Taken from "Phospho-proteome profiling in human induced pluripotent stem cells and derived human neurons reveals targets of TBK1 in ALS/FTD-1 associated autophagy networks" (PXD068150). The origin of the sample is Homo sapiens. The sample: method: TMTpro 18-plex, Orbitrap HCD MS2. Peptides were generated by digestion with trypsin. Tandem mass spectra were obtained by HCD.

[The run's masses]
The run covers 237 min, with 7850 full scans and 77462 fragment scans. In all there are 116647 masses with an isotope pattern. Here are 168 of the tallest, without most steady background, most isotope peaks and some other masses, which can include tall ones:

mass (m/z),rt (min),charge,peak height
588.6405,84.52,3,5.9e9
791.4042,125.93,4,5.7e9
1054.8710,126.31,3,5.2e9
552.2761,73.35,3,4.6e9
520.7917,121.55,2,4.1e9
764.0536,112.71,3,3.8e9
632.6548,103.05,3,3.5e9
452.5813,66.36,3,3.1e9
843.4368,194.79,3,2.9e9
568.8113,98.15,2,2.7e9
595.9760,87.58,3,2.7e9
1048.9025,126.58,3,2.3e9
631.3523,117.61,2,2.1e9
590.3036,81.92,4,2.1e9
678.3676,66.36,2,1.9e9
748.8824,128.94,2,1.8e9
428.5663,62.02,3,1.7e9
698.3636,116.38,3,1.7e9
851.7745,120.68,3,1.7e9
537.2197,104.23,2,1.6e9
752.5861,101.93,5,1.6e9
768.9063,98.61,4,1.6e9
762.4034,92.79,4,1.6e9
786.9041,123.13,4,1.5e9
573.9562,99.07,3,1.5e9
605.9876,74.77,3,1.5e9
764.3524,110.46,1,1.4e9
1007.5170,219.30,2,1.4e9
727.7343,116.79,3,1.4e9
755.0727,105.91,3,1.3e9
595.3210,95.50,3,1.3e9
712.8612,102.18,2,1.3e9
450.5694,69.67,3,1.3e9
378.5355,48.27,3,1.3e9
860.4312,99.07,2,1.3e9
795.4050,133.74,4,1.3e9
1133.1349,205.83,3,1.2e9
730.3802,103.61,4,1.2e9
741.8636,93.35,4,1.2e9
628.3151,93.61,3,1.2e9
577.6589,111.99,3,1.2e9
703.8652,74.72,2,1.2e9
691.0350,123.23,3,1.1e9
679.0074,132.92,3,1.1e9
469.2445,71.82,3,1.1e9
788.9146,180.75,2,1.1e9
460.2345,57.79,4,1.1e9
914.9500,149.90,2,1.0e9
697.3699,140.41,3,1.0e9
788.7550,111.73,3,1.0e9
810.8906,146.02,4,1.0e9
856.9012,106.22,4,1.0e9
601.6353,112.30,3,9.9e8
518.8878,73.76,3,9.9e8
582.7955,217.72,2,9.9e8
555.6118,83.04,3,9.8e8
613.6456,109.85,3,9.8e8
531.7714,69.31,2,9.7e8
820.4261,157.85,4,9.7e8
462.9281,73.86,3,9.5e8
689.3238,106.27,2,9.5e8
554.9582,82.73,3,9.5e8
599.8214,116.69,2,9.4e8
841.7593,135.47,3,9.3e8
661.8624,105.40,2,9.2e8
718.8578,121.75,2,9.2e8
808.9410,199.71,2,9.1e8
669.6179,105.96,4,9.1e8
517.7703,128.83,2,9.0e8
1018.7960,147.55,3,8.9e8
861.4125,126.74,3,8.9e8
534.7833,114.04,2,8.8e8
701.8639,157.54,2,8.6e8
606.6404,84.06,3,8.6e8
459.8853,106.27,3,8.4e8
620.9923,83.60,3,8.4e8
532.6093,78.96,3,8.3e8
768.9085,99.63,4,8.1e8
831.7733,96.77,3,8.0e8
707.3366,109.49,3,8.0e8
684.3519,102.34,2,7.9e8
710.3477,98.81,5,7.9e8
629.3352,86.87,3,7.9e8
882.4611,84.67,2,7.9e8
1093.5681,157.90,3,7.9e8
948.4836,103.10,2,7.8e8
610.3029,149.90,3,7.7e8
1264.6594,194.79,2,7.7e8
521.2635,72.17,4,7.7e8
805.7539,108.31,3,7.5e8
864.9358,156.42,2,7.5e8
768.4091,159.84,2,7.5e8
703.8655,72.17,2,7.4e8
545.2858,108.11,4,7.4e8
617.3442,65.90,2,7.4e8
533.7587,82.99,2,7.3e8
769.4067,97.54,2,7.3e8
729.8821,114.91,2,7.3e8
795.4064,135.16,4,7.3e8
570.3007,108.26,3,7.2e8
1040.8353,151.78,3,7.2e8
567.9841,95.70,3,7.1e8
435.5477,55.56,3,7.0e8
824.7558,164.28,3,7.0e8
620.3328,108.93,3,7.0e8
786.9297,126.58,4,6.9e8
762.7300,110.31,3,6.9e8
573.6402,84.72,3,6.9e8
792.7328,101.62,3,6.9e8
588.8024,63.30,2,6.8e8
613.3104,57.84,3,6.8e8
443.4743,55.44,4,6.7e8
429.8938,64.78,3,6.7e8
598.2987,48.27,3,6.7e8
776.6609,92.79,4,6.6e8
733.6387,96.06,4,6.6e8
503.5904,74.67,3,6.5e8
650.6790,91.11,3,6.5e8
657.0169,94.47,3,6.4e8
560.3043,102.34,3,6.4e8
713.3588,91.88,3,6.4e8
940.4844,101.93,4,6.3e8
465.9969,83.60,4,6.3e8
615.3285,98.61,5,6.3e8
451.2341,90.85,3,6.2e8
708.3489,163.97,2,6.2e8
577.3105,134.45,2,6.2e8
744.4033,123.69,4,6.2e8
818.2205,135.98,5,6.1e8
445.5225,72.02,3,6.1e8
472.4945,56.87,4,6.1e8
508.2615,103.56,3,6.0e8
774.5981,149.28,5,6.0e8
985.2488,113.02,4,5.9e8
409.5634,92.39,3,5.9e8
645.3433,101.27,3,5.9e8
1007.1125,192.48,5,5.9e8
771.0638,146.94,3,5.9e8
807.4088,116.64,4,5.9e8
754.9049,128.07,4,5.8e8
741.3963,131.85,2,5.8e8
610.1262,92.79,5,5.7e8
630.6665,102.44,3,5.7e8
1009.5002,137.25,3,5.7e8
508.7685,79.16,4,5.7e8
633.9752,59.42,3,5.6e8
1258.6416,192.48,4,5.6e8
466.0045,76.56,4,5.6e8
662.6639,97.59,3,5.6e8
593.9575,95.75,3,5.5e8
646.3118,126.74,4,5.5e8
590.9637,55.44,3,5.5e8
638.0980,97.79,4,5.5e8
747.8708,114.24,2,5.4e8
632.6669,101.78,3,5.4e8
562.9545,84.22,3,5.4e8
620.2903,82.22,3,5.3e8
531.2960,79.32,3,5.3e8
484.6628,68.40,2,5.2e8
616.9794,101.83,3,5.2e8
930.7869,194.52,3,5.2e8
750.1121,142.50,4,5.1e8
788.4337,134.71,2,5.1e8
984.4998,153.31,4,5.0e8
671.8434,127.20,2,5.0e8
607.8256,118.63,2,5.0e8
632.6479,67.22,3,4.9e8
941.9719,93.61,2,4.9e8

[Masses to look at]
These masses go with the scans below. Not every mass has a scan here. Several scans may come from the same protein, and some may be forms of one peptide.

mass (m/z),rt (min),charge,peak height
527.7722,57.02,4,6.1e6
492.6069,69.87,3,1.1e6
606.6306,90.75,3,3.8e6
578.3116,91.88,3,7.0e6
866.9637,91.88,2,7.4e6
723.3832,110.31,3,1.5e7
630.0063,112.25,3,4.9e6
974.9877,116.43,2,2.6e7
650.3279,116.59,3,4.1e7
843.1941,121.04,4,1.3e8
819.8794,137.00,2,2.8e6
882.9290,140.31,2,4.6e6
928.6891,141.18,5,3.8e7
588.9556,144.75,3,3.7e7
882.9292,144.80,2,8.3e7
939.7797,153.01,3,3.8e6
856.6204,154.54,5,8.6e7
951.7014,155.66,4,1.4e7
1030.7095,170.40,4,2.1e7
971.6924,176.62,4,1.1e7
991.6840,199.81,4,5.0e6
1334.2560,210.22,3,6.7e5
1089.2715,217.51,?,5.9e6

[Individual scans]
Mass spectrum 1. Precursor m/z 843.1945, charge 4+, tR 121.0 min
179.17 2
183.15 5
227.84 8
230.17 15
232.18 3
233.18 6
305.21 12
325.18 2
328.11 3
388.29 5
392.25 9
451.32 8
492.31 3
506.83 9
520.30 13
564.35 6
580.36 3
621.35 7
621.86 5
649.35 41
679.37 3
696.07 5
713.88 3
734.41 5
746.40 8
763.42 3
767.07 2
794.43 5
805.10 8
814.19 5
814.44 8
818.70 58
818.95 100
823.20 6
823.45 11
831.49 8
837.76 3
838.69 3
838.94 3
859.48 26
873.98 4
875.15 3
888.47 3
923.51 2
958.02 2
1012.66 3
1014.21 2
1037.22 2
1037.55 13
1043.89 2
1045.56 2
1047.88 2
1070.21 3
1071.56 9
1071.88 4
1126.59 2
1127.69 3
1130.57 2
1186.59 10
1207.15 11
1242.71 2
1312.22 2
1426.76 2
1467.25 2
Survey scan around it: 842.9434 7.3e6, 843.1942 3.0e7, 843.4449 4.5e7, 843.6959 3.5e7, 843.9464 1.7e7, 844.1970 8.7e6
Annotation: 305.21 = intact tag, 328.11 = int(PDD), 392.25 = b1, 451.32 = y1, 492.31 = a2, 506.83 = y3 2+, 520.30 = b2, 564.35 = y4 2+, 580.36 = y2, 621.35 = a3, 621.86 = y5 2+, 649.35 = b3, 679.37 = y6 2+, 713.88 = y7-H3PO4 2+, 746.40 = b4, 763.42 = y8-H3PO4 2+, 767.07 = y11 3+, 818.70 = precursor-H3PO4 4+, 818.95 = precursor-H3PO4 4+ 13C, 831.49 = a5, 837.76 = y13 3+, 838.69 = precursor-H2O 4+, 838.94 = precursor-NH3 4+, 859.48 = b5, 873.98 = b10 2+, 888.47 = int(PDDQK(tmtpro)), 923.51 = b11 2+, 958.02 = b12-H3PO4 2+, 1012.66 = y3, 1071.56 = b7, 1127.69 = y4, 1130.57 = b15-H3PO4 2+, 1186.59 = b8, 1207.15 = y13-H3PO4 2+, 1242.71 = y5, 1312.22 = y15-H3PO4 2+, 1426.76 = y7-H3PO4
Best hit: (tmtpro)-SQEPIPDDQK(tmtpro)VS(ph)DDDK(tmtpro)EK(tmtpro), firm

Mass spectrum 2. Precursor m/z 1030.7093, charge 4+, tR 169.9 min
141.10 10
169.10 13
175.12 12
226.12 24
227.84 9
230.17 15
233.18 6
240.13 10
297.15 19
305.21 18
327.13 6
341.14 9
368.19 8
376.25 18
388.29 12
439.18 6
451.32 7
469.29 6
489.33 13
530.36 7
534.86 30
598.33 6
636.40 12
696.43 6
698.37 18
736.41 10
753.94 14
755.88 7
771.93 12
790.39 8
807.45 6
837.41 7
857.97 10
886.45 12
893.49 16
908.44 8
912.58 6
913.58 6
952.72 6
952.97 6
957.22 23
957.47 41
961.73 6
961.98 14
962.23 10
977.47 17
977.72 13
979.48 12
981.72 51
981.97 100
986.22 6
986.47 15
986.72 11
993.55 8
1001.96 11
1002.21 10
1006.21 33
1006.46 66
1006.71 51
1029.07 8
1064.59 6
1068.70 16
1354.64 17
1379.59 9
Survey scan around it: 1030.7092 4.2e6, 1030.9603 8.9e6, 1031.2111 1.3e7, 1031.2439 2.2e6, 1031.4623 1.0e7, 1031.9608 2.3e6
Annotation: 175.12 = y1, 305.21 = intact tag, 376.25 = b1, 439.18 = int(PPED), 469.29 = y5 2+, 489.33 = b2, 534.86 = b4 2+, 598.33 = y7 2+, 636.40 = b3, 696.43 = b7 2+, 698.37 = y9 2+, 753.94 = b8 2+, 755.88 = y10 2+, 790.39 = y11-H3PO4 2+, 1006.21 = precursor-H3PO4 4+, 1006.46 = precursor-H3PO4 4+ 13C, 1006.71 = precursor-H3PO4 4+ 13C2, 1068.70 = b4
Best hit: (tmtpro)-ALFK(tmtpro)PPEDS(ph)QDDES(ph)DS(ph)DAEEEQTTK(tmtpro)R, fair

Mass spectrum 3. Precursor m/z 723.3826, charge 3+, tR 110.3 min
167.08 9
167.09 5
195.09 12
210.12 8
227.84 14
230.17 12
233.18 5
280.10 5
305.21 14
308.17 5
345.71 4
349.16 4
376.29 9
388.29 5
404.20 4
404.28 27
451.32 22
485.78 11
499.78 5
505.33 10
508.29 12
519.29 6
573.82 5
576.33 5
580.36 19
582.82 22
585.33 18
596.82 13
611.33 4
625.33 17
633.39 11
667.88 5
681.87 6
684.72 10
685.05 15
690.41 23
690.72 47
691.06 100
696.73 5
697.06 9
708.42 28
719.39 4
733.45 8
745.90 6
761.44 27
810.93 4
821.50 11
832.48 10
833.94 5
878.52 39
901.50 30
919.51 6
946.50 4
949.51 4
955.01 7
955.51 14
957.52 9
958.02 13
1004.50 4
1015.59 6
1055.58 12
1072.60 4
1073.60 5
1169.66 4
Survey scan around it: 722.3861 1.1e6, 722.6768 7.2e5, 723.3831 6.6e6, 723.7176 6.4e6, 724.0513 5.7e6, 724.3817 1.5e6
Annotation: 167.09 = int(GH-CO), 195.09 = int(GH), 305.21 = intact tag, 308.17 = int(HGI), 345.71 = y3-H2O 2+, 349.16 = int(PGHG), 376.29 = a1, 404.28 = b1, 451.32 = y1, 499.78 = y6-NH3 2+, 505.33 = b2, 508.29 = y6 2+, 576.33 = y8-H2O 2+, 580.36 = y2, 585.33 = y8 2+, 596.82 = b10-H3PO4 2+, 625.33 = b11-H3PO4 2+, 633.39 = b3, 681.87 = b12-H3PO4 2+, 690.41 = b4, 690.72 = precursor-H3PO4 3+, 691.06 = precursor-H3PO4 3+ 13C, 708.42 = y3, 719.39 = y12-H3PO4 2+, 733.45 = a5, 745.90 = b13-H3PO4 2+, 761.44 = b5, 821.50 = y4, 832.48 = b6, 833.94 = y14-H3PO4 2+, 878.52 = y5, 901.50 = b7-H3PO4, 1015.59 = y6, 1055.58 = b9-H3PO4, 1072.60 = y7, 1073.60 = y7 13C, 1169.66 = y8
Best hit: (tmtpro)-VTQGAAS(ph)PGHGIQEK(tmtpro), firm

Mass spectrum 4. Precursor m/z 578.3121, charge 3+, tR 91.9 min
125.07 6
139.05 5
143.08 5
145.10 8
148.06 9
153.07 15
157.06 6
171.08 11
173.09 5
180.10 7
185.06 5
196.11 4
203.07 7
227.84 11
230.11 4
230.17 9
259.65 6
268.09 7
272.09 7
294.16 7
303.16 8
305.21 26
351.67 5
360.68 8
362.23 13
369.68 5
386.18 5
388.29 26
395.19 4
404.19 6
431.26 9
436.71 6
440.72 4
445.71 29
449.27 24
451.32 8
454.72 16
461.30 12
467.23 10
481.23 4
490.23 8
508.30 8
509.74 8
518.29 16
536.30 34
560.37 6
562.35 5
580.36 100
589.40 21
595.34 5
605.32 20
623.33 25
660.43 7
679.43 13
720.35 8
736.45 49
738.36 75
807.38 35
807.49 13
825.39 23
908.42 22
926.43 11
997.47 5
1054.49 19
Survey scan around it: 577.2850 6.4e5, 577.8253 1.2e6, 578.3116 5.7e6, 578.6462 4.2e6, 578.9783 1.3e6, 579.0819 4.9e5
Annotation: 145.10 = int(TA-CO), 148.06 = y1, 173.09 = int(TA), 185.06 = int(SD-H2O), 203.07 = int(SD), 230.11 = int(TAG), 305.21 = intact tag, 362.23 = b1, 431.26 = b2-H2O, 449.27 = b2, 508.30 = a3, 518.29 = b3-H2O, 536.30 = b3, 562.35 = y2-H2O, 580.36 = y2, 589.40 = int(GVK(tmtpro)), 595.34 = a4, 605.32 = b4-H2O, 623.33 = b4, 660.43 = int(AGVK(tmtpro)), 679.43 = y3, 720.35 = b5-H2O, 736.45 = y4, 738.36 = b5, 807.38 = b6-H2O, 807.49 = y5, 825.39 = b6, 908.42 = b7-H2O, 926.43 = b7, 997.47 = b8, 1054.49 = b9
Best hit: (tmtpro)-GSSSDSTAGVK(tmtpro)E, firm

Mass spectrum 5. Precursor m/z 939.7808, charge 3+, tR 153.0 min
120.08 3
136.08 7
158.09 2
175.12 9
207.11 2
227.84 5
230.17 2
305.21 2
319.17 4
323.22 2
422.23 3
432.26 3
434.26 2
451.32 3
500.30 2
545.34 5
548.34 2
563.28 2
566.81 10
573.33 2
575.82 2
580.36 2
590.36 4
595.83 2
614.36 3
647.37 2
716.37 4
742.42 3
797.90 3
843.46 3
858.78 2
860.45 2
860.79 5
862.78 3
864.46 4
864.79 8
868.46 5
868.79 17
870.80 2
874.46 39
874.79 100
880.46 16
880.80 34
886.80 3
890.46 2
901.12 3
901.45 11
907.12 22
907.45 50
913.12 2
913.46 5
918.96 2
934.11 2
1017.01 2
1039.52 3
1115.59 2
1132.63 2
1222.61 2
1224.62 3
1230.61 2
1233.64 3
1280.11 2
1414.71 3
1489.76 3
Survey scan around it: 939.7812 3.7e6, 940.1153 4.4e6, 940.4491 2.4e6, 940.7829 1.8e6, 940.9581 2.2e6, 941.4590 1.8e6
Annotation: 120.08 = immonium F, 136.08 = immonium Y, 158.09 = y1-NH3, 175.12 = y1, 305.21 = intact tag, 319.17 = y3, 422.23 = b5-H3PO4 2+, 432.26 = y4, 434.26 = b1, 545.34 = y5, 563.28 = b7 2+, 566.81 = y10-H3PO4 2+, 573.33 = b2-NH3, 590.36 = b2, 595.83 = b8-H3PO4 2+, 614.36 = y6-H3PO4, 716.37 = y13-H3PO4 2+, 742.42 = y7-H3PO4, 797.90 = y14-H3PO4 2+, 843.46 = b5-H3PO4, 907.12 = precursor-H3PO4 3+, 907.45 = precursor-H3PO4 3+ 13C, 934.11 = precursor-NH3 3+, 1132.63 = y10-H3PO4, 1489.76 = b11-H3PO4
Best hit: (tmtpro)-ERPSS(ph)AIYPSDSFRQS(ph)LLGSR, tentative; (tmtpro)-ERPS(ph)SAIYPSDSFRQS(ph)LLGSR, tentative

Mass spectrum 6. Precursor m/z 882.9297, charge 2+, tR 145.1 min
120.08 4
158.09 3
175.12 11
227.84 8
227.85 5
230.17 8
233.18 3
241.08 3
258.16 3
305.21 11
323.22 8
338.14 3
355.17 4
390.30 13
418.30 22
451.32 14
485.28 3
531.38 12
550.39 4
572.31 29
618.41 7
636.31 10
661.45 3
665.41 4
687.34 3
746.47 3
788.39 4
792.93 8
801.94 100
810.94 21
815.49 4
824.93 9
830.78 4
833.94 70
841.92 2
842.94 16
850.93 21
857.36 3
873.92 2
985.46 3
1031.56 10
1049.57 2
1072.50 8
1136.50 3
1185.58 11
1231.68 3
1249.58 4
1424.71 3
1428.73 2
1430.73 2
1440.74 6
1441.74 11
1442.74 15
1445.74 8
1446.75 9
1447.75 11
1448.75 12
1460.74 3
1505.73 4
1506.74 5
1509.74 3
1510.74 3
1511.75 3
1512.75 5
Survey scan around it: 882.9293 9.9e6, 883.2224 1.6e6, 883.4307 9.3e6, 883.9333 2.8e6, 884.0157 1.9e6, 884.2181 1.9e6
Annotation: 158.09 = y1-NH3, 175.12 = y1, 258.16 = y2-CH4SO, 305.21 = intact tag, 390.30 = a1, 418.30 = b1, 485.28 = y4-CH4SO, 531.38 = b2, 572.31 = y5-CH4SO, 618.41 = b3, 636.31 = y5, 687.34 = y6-CH4SO, 746.47 = b4, 788.39 = y7-CH4SO, 815.49 = b5-H3PO4, 833.94 = precursor-H3PO4 2+, 850.93 = precursor-CH4SO 2+, 873.92 = precursor-H2O 2+, 1031.56 = b7-H3PO4, 1136.50 = y10-H3PO4, 1231.68 = b9-H3PO4, 1249.58 = y11-H3PO4
Best hit: (tmtpro)-ILSQS(ph)TDSLNM(ox)R, good; (tmtpro)-ILSQST(ph)DSLNM(ox)R, speculative

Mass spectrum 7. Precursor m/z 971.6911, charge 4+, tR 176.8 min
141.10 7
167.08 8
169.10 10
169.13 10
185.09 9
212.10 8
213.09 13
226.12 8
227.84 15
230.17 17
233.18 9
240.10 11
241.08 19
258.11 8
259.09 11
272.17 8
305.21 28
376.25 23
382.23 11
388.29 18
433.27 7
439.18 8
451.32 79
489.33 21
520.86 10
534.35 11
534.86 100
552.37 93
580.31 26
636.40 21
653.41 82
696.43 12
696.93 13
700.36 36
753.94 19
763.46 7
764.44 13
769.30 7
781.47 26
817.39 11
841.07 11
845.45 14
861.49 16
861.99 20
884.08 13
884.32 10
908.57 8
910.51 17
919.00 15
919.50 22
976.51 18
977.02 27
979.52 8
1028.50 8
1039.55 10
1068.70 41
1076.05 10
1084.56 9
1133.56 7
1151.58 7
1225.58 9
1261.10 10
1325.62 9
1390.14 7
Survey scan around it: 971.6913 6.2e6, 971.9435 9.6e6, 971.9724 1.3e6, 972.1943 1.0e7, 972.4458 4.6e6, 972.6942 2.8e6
Annotation: 240.10 = int(EQ-H2O), 241.08 = int(EE-H2O), 258.11 = int(EQ), 259.09 = int(EE), 305.21 = intact tag, 376.25 = b1, 382.23 = y4-H2O 2+, 439.18 = int(PPED), 451.32 = y1, 489.33 = b2, 534.35 = y2-H2O, 534.86 = b4 2+, 552.37 = y2, 636.40 = b3, 653.41 = y3, 696.43 = b7 2+, 696.93 = b7 2+ 13C, 753.94 = b8 2+, 763.46 = y4-H2O, 764.44 = y4-NH3, 781.47 = y4, 861.49 = b10 2+, 861.99 = b10 2+ 13C, 910.51 = y5, 919.00 = b11 2+, 919.50 = b11 2+ 13C, 976.51 = b12 2+, 977.02 = b12 2+ 13C, 1039.55 = y6, 1068.70 = b4, 1151.58 = y7-NH3
Best hit: (tmtpro)-ALFK(tmtpro)PPEDSQDDES(ph)DS(ph)DAEEEQTTK(tmtpro), firm

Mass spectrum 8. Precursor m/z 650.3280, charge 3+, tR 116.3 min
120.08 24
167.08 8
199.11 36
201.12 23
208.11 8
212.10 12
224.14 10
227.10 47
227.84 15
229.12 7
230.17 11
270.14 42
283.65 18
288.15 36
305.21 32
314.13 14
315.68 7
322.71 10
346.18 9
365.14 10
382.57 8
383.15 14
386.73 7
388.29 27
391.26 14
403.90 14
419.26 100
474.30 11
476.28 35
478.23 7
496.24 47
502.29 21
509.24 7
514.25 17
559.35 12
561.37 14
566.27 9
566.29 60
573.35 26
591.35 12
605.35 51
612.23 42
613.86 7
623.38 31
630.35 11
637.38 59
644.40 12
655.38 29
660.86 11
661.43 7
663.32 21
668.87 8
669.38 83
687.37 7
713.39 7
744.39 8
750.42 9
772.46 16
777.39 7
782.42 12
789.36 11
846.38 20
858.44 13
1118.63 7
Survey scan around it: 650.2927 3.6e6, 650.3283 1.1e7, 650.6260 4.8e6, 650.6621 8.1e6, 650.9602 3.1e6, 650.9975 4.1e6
Annotation: 201.12 = y2-H3PO4, 288.15 = y3-H3PO4, 305.21 = intact tag, 314.13 = int(PES), 391.26 = a1, 419.26 = b1, 502.29 = b2-CH4SO, 514.25 = y5-H3PO4, 566.29 = b2, 605.35 = b5 2+, 612.23 = y5, 644.40 = int(PNK(tmtpro)), 660.86 = b6-NH3 2+, 669.38 = b6 2+, 713.39 = b4-CH4SO, 772.46 = int(PNK(tmtpro)Q), 777.39 = b4, 782.42 = b8 2+
Best hit: (tmtpro)-NM(ox)PNK(tmtpro)QPESS(ph)L, good; (tmtpro)-NM(ox)PNK(tmtpro)QPES(ph)SL, speculative

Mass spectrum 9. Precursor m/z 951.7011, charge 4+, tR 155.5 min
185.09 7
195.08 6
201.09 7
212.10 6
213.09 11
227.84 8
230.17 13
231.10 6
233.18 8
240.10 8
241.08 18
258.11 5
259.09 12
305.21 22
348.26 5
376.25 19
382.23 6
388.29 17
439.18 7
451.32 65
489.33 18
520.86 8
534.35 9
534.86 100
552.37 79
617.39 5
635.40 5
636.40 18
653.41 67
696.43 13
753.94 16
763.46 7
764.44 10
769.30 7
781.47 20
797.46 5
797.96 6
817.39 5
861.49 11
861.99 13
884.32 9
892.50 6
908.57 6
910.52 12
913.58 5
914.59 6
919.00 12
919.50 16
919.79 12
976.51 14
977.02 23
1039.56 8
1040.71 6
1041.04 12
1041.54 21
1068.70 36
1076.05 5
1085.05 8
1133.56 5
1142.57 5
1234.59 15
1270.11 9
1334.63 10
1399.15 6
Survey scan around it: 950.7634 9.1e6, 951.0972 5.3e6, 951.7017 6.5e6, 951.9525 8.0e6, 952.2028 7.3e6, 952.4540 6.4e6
Against scan 7, this peptide measures about 79.96 Da lighter. The peaks in common include that scan's b11 2+, b12 2+, y1, y2, y3, y4, y5 and y6.
Annotation: 201.09 = int(AE), 231.10 = int(EE-CO), 240.10 = int(EQ-H2O), 241.08 = int(EE-H2O), 258.11 = int(EQ), 259.09 = int(EE), 305.21 = intact tag, 348.26 = a1, 376.25 = b1, 382.23 = y4-H2O 2+, 439.18 = int(PPED), 451.32 = y1, 489.33 = b2, 534.35 = y2-H2O, 534.86 = b4 2+, 552.37 = y2, 635.40 = y3-H2O, 636.40 = b3, 653.41 = y3, 696.43 = b7 2+, 753.94 = b8 2+, 763.46 = y4-H2O, 764.44 = y4-NH3, 781.47 = y4, 797.46 = b9 2+, 797.96 = b9 2+ 13C, 861.49 = b10 2+, 861.99 = b10 2+ 13C, 892.50 = y5-H2O, 910.52 = y5, 919.00 = b11 2+, 919.50 = b11 2+ 13C, 976.51 = b12 2+, 977.02 = b12 2+ 13C, 1039.56 = y6, 1040.71 = a4, 1041.04 = b13 2+, 1041.54 = b13 2+ 13C, 1068.70 = b4, 1076.05 = b14-NH3 2+
Best hit: (tmtpro)-ALFK(tmtpro)PPEDSQDDESDS(ph)DAEEEQTTK(tmtpro), fair; (tmtpro)-ALFK(tmtpro)PPEDSQDDES(ph)DSDAEEEQTTK(tmtpro), speculative

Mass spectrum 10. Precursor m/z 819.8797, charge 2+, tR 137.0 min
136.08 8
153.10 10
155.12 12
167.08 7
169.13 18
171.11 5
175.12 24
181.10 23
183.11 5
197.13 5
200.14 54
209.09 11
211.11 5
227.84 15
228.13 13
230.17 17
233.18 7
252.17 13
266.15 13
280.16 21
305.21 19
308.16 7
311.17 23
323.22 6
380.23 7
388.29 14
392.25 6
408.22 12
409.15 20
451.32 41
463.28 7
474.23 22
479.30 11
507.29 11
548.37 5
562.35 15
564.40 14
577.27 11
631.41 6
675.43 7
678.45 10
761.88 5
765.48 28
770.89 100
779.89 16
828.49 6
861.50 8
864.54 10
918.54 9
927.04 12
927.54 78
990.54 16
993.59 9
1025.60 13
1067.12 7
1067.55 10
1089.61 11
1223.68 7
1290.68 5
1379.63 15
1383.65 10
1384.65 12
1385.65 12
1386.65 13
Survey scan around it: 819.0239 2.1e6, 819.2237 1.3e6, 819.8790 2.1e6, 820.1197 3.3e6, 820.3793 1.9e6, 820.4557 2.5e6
Annotation: 136.08 = immonium Y, 175.12 = y1, 305.21 = intact tag, 392.25 = b1, 463.28 = b2, 474.23 = y4, 562.35 = b3, 675.43 = b4, 770.89 = precursor-H3PO4 2+, 1067.55 = b7-H3PO4
Best hit: (tmtpro)-SAVLC(cam)YS(ph)PSDR, firm

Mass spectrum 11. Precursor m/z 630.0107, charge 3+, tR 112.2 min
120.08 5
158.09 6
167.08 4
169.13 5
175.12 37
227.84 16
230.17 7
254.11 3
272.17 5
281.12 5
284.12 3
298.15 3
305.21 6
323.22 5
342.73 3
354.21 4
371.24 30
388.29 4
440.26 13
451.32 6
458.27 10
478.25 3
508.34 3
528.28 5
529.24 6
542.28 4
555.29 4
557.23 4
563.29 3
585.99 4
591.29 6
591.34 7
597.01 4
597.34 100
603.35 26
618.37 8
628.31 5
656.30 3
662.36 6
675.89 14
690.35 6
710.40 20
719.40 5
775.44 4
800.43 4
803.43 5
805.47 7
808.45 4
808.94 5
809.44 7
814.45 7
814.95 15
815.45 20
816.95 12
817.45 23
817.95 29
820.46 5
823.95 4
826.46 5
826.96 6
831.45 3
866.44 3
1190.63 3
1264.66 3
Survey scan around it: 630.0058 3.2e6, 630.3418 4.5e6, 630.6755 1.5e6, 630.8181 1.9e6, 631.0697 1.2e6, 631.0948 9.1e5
Annotation: 305.21 = intact tag, 451.32 = y1, 478.25 = b5 2+, 508.34 = y2, 542.28 = b7 2+, 597.34 = precursor-H3PO4 3+, 805.47 = y5
Best hit: (tmtpro)-VIRS(ph)DGAPAEGK(tmtpro), good

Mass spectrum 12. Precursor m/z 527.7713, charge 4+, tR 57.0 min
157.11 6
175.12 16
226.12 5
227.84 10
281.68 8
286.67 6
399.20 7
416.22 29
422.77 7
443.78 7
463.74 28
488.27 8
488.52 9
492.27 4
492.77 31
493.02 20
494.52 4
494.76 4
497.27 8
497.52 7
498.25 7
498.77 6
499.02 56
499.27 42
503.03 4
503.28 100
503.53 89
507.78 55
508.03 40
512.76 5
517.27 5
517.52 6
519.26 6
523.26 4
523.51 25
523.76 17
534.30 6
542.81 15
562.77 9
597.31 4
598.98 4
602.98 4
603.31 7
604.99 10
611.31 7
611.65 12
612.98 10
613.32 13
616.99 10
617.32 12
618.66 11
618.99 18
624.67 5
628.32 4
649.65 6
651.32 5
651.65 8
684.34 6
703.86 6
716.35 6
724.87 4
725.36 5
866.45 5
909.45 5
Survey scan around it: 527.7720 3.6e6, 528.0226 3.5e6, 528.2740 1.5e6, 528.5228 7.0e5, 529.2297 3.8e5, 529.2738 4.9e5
Annotation: 157.11 = y1-H2O, 175.12 = y1, 281.68 = b2 2+, 286.67 = y5 2+, 399.20 = y4-NH3, 416.22 = y4, 443.78 = b5 2+, 463.74 = y8 2+, 498.25 = y9-H3PO4 2+, 503.28 = precursor-H3PO4 4+, 503.53 = precursor-H3PO4 4+ 13C, 523.26 = precursor-H2O 4+, 523.51 = precursor-NH3 4+, 523.76 = precursor-NH3 4+ 13C, 542.81 = b7-H3PO4 2+, 562.77 = y10-H3PO4 2+, 597.31 = b12 3+, 684.34 = y6-NH3, 724.87 = y13-H3PO4 2+, 725.36 = y13-H3PO4 2+ 13C, 909.45 = y8-NH3
Best hit: (tmtpro)-TRPARES(ph)PQERPGSR, firm

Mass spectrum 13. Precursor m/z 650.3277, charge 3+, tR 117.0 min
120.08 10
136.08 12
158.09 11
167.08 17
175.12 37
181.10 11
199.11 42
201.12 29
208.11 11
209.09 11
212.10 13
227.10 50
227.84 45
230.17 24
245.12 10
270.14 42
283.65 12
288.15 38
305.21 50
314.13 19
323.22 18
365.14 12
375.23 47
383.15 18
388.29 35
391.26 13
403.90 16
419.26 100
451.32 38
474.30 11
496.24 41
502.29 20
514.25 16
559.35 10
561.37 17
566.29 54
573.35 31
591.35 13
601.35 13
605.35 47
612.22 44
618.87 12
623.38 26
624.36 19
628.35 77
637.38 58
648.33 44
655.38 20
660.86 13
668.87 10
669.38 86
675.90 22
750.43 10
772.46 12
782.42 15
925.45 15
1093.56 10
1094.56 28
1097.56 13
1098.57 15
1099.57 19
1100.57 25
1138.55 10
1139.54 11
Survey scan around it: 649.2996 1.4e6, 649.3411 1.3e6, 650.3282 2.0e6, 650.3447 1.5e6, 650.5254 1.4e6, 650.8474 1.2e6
The same precursor as scan 8. Recurring here: scan 8's b1, b2, b5 2+, b6 2+, b8 2+ and y5.
Annotation: 201.12 = y2-H3PO4, 288.15 = y3-H3PO4, 305.21 = intact tag, 314.13 = int(PES), 391.26 = a1, 419.26 = b1, 502.29 = b2-CH4SO, 514.25 = y5-H3PO4, 566.29 = b2, 605.35 = b5 2+, 612.22 = y5, 660.86 = b6-NH3 2+, 669.38 = b6 2+, 772.46 = int(PNK(tmtpro)Q), 782.42 = b8 2+
Best hit: (tmtpro)-NM(ox)PNK(tmtpro)QPESS(ph)L, good; (tmtpro)-NM(ox)PNK(tmtpro)QPES(ph)SL, speculative

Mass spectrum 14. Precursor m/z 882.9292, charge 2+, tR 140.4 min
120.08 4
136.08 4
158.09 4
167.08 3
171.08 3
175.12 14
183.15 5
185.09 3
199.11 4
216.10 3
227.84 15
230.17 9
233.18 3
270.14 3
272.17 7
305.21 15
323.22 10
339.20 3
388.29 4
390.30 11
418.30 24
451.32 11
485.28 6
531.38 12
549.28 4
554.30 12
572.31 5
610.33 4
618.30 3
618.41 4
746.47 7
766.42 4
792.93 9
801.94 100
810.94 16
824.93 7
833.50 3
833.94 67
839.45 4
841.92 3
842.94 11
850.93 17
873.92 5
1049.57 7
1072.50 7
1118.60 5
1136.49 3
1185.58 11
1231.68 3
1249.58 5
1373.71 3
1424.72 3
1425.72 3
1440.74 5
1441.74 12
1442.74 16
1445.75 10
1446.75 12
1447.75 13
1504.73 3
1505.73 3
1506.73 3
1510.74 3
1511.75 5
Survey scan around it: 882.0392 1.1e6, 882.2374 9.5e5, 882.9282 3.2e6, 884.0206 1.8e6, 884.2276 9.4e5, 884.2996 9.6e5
The same precursor as scan 6, but 5 min earlier. A modification may sit on another residue here, which would move the fragments between the two sites. The peaks in common include that scan's b1, b2, b3, b4 and y1.
Annotation: 158.09 = y1-NH3, 175.12 = y1, 305.21 = intact tag, 390.30 = a1, 418.30 = b1, 485.28 = y4-CH4SO, 531.38 = b2, 549.28 = y4, 618.30 = y5-H3PO4, 618.41 = b3, 746.47 = b4, 833.50 = b5, 833.94 = precursor-H3PO4 2+, 850.93 = precursor-CH4SO 2+, 873.92 = precursor-H2O 2+, 1049.57 = b7, 1118.60 = b8-H3PO4, 1136.49 = y10-H3PO4, 1231.68 = b9-H3PO4, 1249.58 = y11-H3PO4
Best hit: (tmtpro)-ILSQSTDS(ph)LNM(ox)R, firm

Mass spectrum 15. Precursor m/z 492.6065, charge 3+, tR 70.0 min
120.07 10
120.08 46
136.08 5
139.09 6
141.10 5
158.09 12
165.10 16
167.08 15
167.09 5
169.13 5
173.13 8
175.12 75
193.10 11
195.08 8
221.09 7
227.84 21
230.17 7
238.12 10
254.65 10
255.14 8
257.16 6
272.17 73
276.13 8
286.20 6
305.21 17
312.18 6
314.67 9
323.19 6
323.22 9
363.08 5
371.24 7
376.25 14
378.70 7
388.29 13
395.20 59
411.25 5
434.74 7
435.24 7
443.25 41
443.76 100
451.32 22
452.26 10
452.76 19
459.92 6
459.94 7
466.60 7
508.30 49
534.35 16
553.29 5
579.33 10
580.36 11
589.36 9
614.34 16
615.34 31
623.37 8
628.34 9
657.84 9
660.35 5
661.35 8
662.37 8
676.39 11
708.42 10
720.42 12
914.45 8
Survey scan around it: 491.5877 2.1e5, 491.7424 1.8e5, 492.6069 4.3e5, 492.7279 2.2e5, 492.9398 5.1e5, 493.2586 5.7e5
Annotation: 257.16 = b2 2+, 305.21 = intact tag, 314.67 = b3 2+, 376.25 = b1, 378.70 = b4 2+, 451.32 = y1, 623.37 = y3, 628.34 = b3, 720.42 = y4
Best hit: (tmtpro)-AHDQPGDK(tmtpro), good

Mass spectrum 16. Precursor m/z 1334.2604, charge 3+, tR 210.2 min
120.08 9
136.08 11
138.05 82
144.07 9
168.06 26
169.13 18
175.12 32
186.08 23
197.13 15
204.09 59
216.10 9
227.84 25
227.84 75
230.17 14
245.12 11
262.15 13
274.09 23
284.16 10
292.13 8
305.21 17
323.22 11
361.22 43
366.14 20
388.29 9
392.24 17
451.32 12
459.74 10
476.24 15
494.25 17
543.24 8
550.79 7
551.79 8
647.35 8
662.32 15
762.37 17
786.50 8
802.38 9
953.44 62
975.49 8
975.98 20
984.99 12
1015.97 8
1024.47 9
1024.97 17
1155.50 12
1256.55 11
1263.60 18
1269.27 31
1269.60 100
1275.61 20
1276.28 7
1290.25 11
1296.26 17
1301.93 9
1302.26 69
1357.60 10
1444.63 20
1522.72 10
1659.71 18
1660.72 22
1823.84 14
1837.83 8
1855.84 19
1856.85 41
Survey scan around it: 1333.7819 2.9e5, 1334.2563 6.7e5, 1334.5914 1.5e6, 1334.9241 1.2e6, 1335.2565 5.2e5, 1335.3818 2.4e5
Annotation: 120.08 = immonium F, 136.08 = immonium Y, 175.12 = y1, 245.12 = y2-NH3, 262.15 = y2, 284.16 = int(PVS), 292.13 = int(FSG), 305.21 = intact tag, 361.22 = y3, 392.24 = b1, 459.74 = b5-H3PO4 2+, 476.24 = y4, 543.24 = b6-H3PO4 2+, 647.35 = b3-H3PO4, 662.32 = y5, 762.37 = b4-H3PO4, 953.44 = y7, 1024.47 = b16-H3PO4 2+, 1024.97 = b16-H3PO4 2+ 13C, 1155.50 = y9, 1256.55 = y10, 1357.60 = y11, 1444.63 = y12, 1659.71 = y14, 1660.72 = y14 13C, 1837.83 = y16-H2O, 1855.84 = y16, 1856.85 = y16 13C
Best hit: (tmtpro)-SWS(ph)DRS(ph)IFSGIGSTAEPVSQSTTSDYQWDVSR, tentative; (tmtpro)-SWS(ph)DRSIFSGIGS(ph)TAEPVSQSTTSDYQWDVSR, speculative; (tmtpro)-SWS(ph)DRSIFS(ph)GIGSTAEPVSQSTTSDYQWDVSR, speculative; (tmtpro)-SWS(ph)DRSIFSGIGST(ph)AEPVSQSTTSDYQWDVSR, speculative

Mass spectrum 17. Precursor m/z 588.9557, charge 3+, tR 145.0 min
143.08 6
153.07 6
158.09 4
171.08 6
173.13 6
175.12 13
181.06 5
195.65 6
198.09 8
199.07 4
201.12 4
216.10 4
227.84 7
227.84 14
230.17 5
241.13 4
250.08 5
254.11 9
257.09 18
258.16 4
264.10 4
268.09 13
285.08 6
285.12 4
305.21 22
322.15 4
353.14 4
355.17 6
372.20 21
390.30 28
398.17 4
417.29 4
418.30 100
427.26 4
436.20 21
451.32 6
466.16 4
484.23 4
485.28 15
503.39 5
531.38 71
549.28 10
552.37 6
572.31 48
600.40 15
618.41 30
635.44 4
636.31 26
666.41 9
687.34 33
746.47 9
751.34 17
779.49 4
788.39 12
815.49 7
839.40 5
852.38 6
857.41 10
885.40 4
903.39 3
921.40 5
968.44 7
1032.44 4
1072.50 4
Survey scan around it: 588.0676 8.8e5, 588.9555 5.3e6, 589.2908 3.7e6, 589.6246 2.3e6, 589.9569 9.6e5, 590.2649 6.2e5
Same neutral mass as scan 6, in a different charge state and at about the same time. Recurring here: scan 6's b1, b2, b3, b4, y1 and y5.
Annotation: 153.07 = y2-NH3 2+, 158.09 = y1-NH3, 173.13 = int(LS-CO), 175.12 = y1, 198.09 = int(SQ-H2O), 201.12 = int(LS), 216.10 = int(SQ), 258.16 = y2-CH4SO, 305.21 = intact tag, 322.15 = y2, 372.20 = y3-CH4SO, 390.30 = a1, 418.30 = b1, 436.20 = y3, 485.28 = y4-CH4SO, 503.39 = a2, 531.38 = b2, 549.28 = y4, 572.31 = y5-CH4SO, 600.40 = b3-H2O, 618.41 = b3, 636.31 = y5, 687.34 = y6-CH4SO, 746.47 = b4, 751.34 = y6, 788.39 = y7-CH4SO, 815.49 = b5-H3PO4, 852.38 = y7, 921.40 = y8-H3PO4
Best hit: (tmtpro)-ILSQS(ph)TDSLNM(ox)R, firm

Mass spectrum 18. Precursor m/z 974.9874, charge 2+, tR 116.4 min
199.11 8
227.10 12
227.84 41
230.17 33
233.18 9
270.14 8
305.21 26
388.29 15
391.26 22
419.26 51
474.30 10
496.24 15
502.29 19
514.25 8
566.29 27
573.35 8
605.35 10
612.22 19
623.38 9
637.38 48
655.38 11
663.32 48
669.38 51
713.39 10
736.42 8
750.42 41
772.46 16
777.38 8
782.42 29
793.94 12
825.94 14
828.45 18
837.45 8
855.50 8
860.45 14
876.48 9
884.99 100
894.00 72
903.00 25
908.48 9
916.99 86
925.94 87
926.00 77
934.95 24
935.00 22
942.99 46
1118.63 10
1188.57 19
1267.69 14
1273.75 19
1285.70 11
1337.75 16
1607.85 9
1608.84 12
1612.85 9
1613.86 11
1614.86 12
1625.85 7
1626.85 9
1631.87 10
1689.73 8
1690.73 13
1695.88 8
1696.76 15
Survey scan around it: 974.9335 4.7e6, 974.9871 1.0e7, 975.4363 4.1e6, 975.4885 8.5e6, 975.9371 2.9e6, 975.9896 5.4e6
The same neutral mass as scan 13, in a different charge state. Shared peaks include that scan's b1, b2, b5 2+, b6 2+, b8 2+ and y5.
Annotation: 305.21 = intact tag, 391.26 = a1, 419.26 = b1, 502.29 = b2-CH4SO, 514.25 = y5-H3PO4, 566.29 = b2, 605.35 = b5 2+, 612.22 = y5, 669.38 = b6 2+, 713.39 = b4-CH4SO, 772.46 = int(PNK(tmtpro)Q), 777.38 = b4, 782.42 = b8 2+, 825.94 = b9 2+, 860.45 = b10-H3PO4 2+, 926.00 = precursor-H3PO4 2+, 942.99 = precursor-CH4SO 2+, 1273.75 = b6-CH4SO, 1285.70 = y9-H3PO4, 1337.75 = b6
Best hit: (tmtpro)-NM(ox)PNK(tmtpro)QPESS(ph)L, good; (tmtpro)-NM(ox)PNK(tmtpro)QPES(ph)SL, speculative

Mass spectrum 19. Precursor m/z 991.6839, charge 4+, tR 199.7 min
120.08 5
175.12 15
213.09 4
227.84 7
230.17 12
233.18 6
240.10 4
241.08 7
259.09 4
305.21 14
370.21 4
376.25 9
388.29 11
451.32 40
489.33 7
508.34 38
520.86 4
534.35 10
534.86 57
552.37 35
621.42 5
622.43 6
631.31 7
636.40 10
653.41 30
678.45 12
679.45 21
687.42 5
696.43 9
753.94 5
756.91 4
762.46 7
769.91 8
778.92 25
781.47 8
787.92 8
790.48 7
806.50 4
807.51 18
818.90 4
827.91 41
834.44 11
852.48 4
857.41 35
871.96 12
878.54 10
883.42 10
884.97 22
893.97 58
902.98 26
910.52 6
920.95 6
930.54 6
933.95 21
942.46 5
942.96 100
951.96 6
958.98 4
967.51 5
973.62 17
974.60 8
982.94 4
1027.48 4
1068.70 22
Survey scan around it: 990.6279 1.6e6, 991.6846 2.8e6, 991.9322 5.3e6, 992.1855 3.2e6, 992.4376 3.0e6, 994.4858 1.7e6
Compared with scan 7, this peptide measures about 79.97 Da heavier. Recurring here: that scan's b4 2+, b7 2+, b8 2+, y1, y2, y3, y4 and y5. Moved by the same mass, divided by the ion's charge: that scan's b11 2+ to 958.98.
Annotation: 120.08 = immonium F, 305.21 = intact tag, 376.25 = b1, 451.32 = y1, 489.33 = b2, 534.35 = y2-H2O, 534.86 = b4 2+, 552.37 = y2, 636.40 = b3, 653.41 = y3, 687.42 = b7-H2O 2+, 696.43 = b7 2+, 753.94 = b8 2+, 781.47 = y4, 852.48 = b10-H3PO4 2+, 910.52 = y5, 958.98 = b11 2+, 967.51 = b12-H3PO4 2+, 1068.70 = b4
Best hit: (tmtpro)-ALFK(tmtpro)PPEDS(ph)QDDES(ph)DS(ph)DAEEEQTTK(tmtpro), good

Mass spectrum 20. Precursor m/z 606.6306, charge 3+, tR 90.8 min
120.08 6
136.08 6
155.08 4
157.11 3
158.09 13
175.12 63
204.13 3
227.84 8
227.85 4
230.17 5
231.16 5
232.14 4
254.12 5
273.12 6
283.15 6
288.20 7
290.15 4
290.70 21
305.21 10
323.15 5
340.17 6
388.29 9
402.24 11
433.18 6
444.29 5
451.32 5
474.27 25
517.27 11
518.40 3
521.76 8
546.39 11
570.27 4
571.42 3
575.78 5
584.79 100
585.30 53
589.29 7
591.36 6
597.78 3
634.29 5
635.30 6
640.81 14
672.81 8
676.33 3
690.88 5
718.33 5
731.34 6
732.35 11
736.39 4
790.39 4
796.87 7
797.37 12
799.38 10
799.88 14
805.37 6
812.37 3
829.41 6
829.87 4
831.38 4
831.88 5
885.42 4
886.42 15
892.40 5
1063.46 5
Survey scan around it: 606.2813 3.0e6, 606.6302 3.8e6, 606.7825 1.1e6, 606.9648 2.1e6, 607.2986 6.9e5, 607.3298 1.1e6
Annotation: 120.08 = immonium F, 157.11 = y1-H2O, 158.09 = y1-NH3, 175.12 = y1, 231.16 = b1 2+, 273.12 = y2-NH3, 290.15 = y2, 305.21 = intact tag, 474.27 = y4, 585.30 = precursor-CH4SO 3+, 589.29 = y5, 591.36 = b2-NH3, 672.81 = b9 2+, 718.33 = y6, 805.37 = y7, 892.40 = y8, 1063.46 = y10
Best hit: (tmtpro)-RFM(ox)GNSSEDALDR, firm

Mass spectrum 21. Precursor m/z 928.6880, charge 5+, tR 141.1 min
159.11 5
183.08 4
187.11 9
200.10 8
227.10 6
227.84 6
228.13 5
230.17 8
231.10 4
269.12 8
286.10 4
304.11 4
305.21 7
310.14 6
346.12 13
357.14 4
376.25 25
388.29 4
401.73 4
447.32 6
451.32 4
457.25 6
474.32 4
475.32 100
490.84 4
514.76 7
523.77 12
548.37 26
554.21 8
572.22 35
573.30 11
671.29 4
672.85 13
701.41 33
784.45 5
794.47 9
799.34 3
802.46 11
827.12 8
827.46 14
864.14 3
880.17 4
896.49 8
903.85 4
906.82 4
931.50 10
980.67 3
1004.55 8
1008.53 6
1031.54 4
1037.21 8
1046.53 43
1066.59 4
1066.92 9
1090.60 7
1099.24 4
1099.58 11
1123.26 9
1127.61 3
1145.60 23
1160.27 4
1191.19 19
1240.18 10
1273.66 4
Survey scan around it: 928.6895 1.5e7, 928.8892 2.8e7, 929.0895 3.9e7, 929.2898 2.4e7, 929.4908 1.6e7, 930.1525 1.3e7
Annotation: 159.11 = int(SV-CO), 187.11 = int(SV), 200.10 = int(QA), 227.10 = int(PE), 228.13 = int(VQ), 231.10 = int(ET), 286.10 = int(SDT-H2O), 304.11 = int(SDT), 305.21 = intact tag, 346.12 = int(TED), 376.25 = b1, 447.32 = a2, 451.32 = y1, 475.32 = b2, 490.84 = y3 2+, 548.37 = y2, 572.22 = int(PETED), 671.29 = int(PETEDV), 701.41 = b4, 784.45 = b5-H2O, 802.46 = b5, 827.12 = y13 3+, 827.46 = y13 3+ 13C, 931.50 = b6, 980.67 = y3, 1037.21 = y19 3+, 1046.53 = b7, 1099.24 = y21 3+, 1099.58 = y21 3+ 13C, 1145.60 = b8, 1191.19 = y13-H3PO4 2+, 1240.18 = y13 2+, 1273.66 = b9
Best hit: (tmtpro)-AVPETEDVQASVSDTAQQPS(ph)EEQSK(tmtpro)SLEK(tmtpro)PK(tmtpro), speculative; (tmtpro)-AVPETEDVQASVSDTAQQPSEEQSK(tmtpro)S(ph)LEK(tmtpro)PK(tmtpro), speculative; (tmtpro)-AVPETEDVQASVSDTAQQPSEEQS(ph)K(tmtpro)SLEK(tmtpro)PK(tmtpro), speculative

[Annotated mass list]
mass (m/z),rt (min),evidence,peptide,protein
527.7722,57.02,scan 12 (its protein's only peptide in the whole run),(tmtpro)-TRPARES(ph)PQERPGSR,DAB2IP (rests on one peptide)
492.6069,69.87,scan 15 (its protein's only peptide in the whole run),(tmtpro)-AHDQPGDK(tmtpro),FADS3 (rests on one peptide)
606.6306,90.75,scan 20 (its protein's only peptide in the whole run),(tmtpro)-RFM(ox)GNSSEDALDR,SLC9A6 (rests on one peptide)
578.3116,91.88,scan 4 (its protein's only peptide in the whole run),(tmtpro)-GSSSDSTAGVK(tmtpro)E,SETD3 (rests on one peptide)
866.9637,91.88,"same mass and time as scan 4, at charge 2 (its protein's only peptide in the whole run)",(tmtpro)-GSSSDSTAGVK(tmtpro)E,SETD3 (rests on one peptide)
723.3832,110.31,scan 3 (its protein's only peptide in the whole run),(tmtpro)-VTQGAAS(ph)PGHGIQEK(tmtpro),SP110 (rests on one peptide)
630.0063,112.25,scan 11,(tmtpro)-VIRS(ph)DGAPAEGK(tmtpro),THOC5
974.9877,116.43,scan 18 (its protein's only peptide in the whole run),(tmtpro)-NM(ox)PNK(tmtpro)QPESS(ph)L (site uncertain),SLC30A1 (rests on one peptide)
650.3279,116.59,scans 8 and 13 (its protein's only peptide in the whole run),(tmtpro)-NM(ox)PNK(tmtpro)QPESS(ph)L (site uncertain),SLC30A1 (rests on one peptide)
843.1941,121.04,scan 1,(tmtpro)-SQEPIPDDQK(tmtpro)VS(ph)DDDK(tmtpro)EK(tmtpro),MTDH
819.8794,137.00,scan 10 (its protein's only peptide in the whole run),(tmtpro)-SAVLC(cam)YS(ph)PSDR,ANKLE2 (rests on one peptide)
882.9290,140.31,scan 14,(tmtpro)-ILSQSTDS(ph)LNM(ox)R,ARHGEF2
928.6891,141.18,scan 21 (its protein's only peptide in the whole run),(tmtpro)-AVPETEDVQASVSDTAQQPS(ph)EEQSK(tmtpro)SLEK(tmtpro)PK(tmtpro) (site uncertain),ZFAND6 (rests on one peptide)
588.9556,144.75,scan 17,(tmtpro)-ILSQS(ph)TDSLNM(ox)R,ARHGEF2
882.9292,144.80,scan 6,(tmtpro)-ILSQS(ph)TDSLNM(ox)R (site uncertain),ARHGEF2
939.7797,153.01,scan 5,(tmtpro)-ERPSS(ph)AIYPSDSFRQS(ph)LLGSR (site uncertain),ARHGEF2
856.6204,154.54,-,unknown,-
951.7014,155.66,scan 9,(tmtpro)-ALFK(tmtpro)PPEDSQDDESDS(ph)DAEEEQTTK(tmtpro) (site uncertain),THOC5
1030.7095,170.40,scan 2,(tmtpro)-ALFK(tmtpro)PPEDS(ph)QDDES(ph)DS(ph)DAEEEQTTK(tmtpro)R (uncertain),"THOC5, if the peptide is right"
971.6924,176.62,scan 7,(tmtpro)-ALFK(tmtpro)PPEDSQDDES(ph)DS(ph)DAEEEQTTK(tmtpro),THOC5
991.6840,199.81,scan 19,(tmtpro)-ALFK(tmtpro)PPEDS(ph)QDDES(ph)DS(ph)DAEEEQTTK(tmtpro),THOC5
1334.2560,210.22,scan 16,(tmtpro)-SWS(ph)DRS(ph)IFSGIGSTAEPVSQSTTSDYQWDVSR (site uncertain),MTDH
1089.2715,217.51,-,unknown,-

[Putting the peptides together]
- Scans 1 and 16: 2 peptides of Protein LYRIC (MTDH, Q86UE4). These scans cover residues 339-370 and 415-432 of its 582 residues.
- Scans 5, 6, 14 and 17: 2 peptides of Rho guanine nucleotide exchange factor 2 (ARHGEF2, Q92974). These scans cover residues 118-138 and 170-181 of its 986 residues.
- Scans 7, 9, 11 and 19: 2 peptides of THO complex subunit 5 (THOC5, Q13769). These scans cover residues 13-24 and 299-323 of its 683 residues. Scan 2 may belong here too.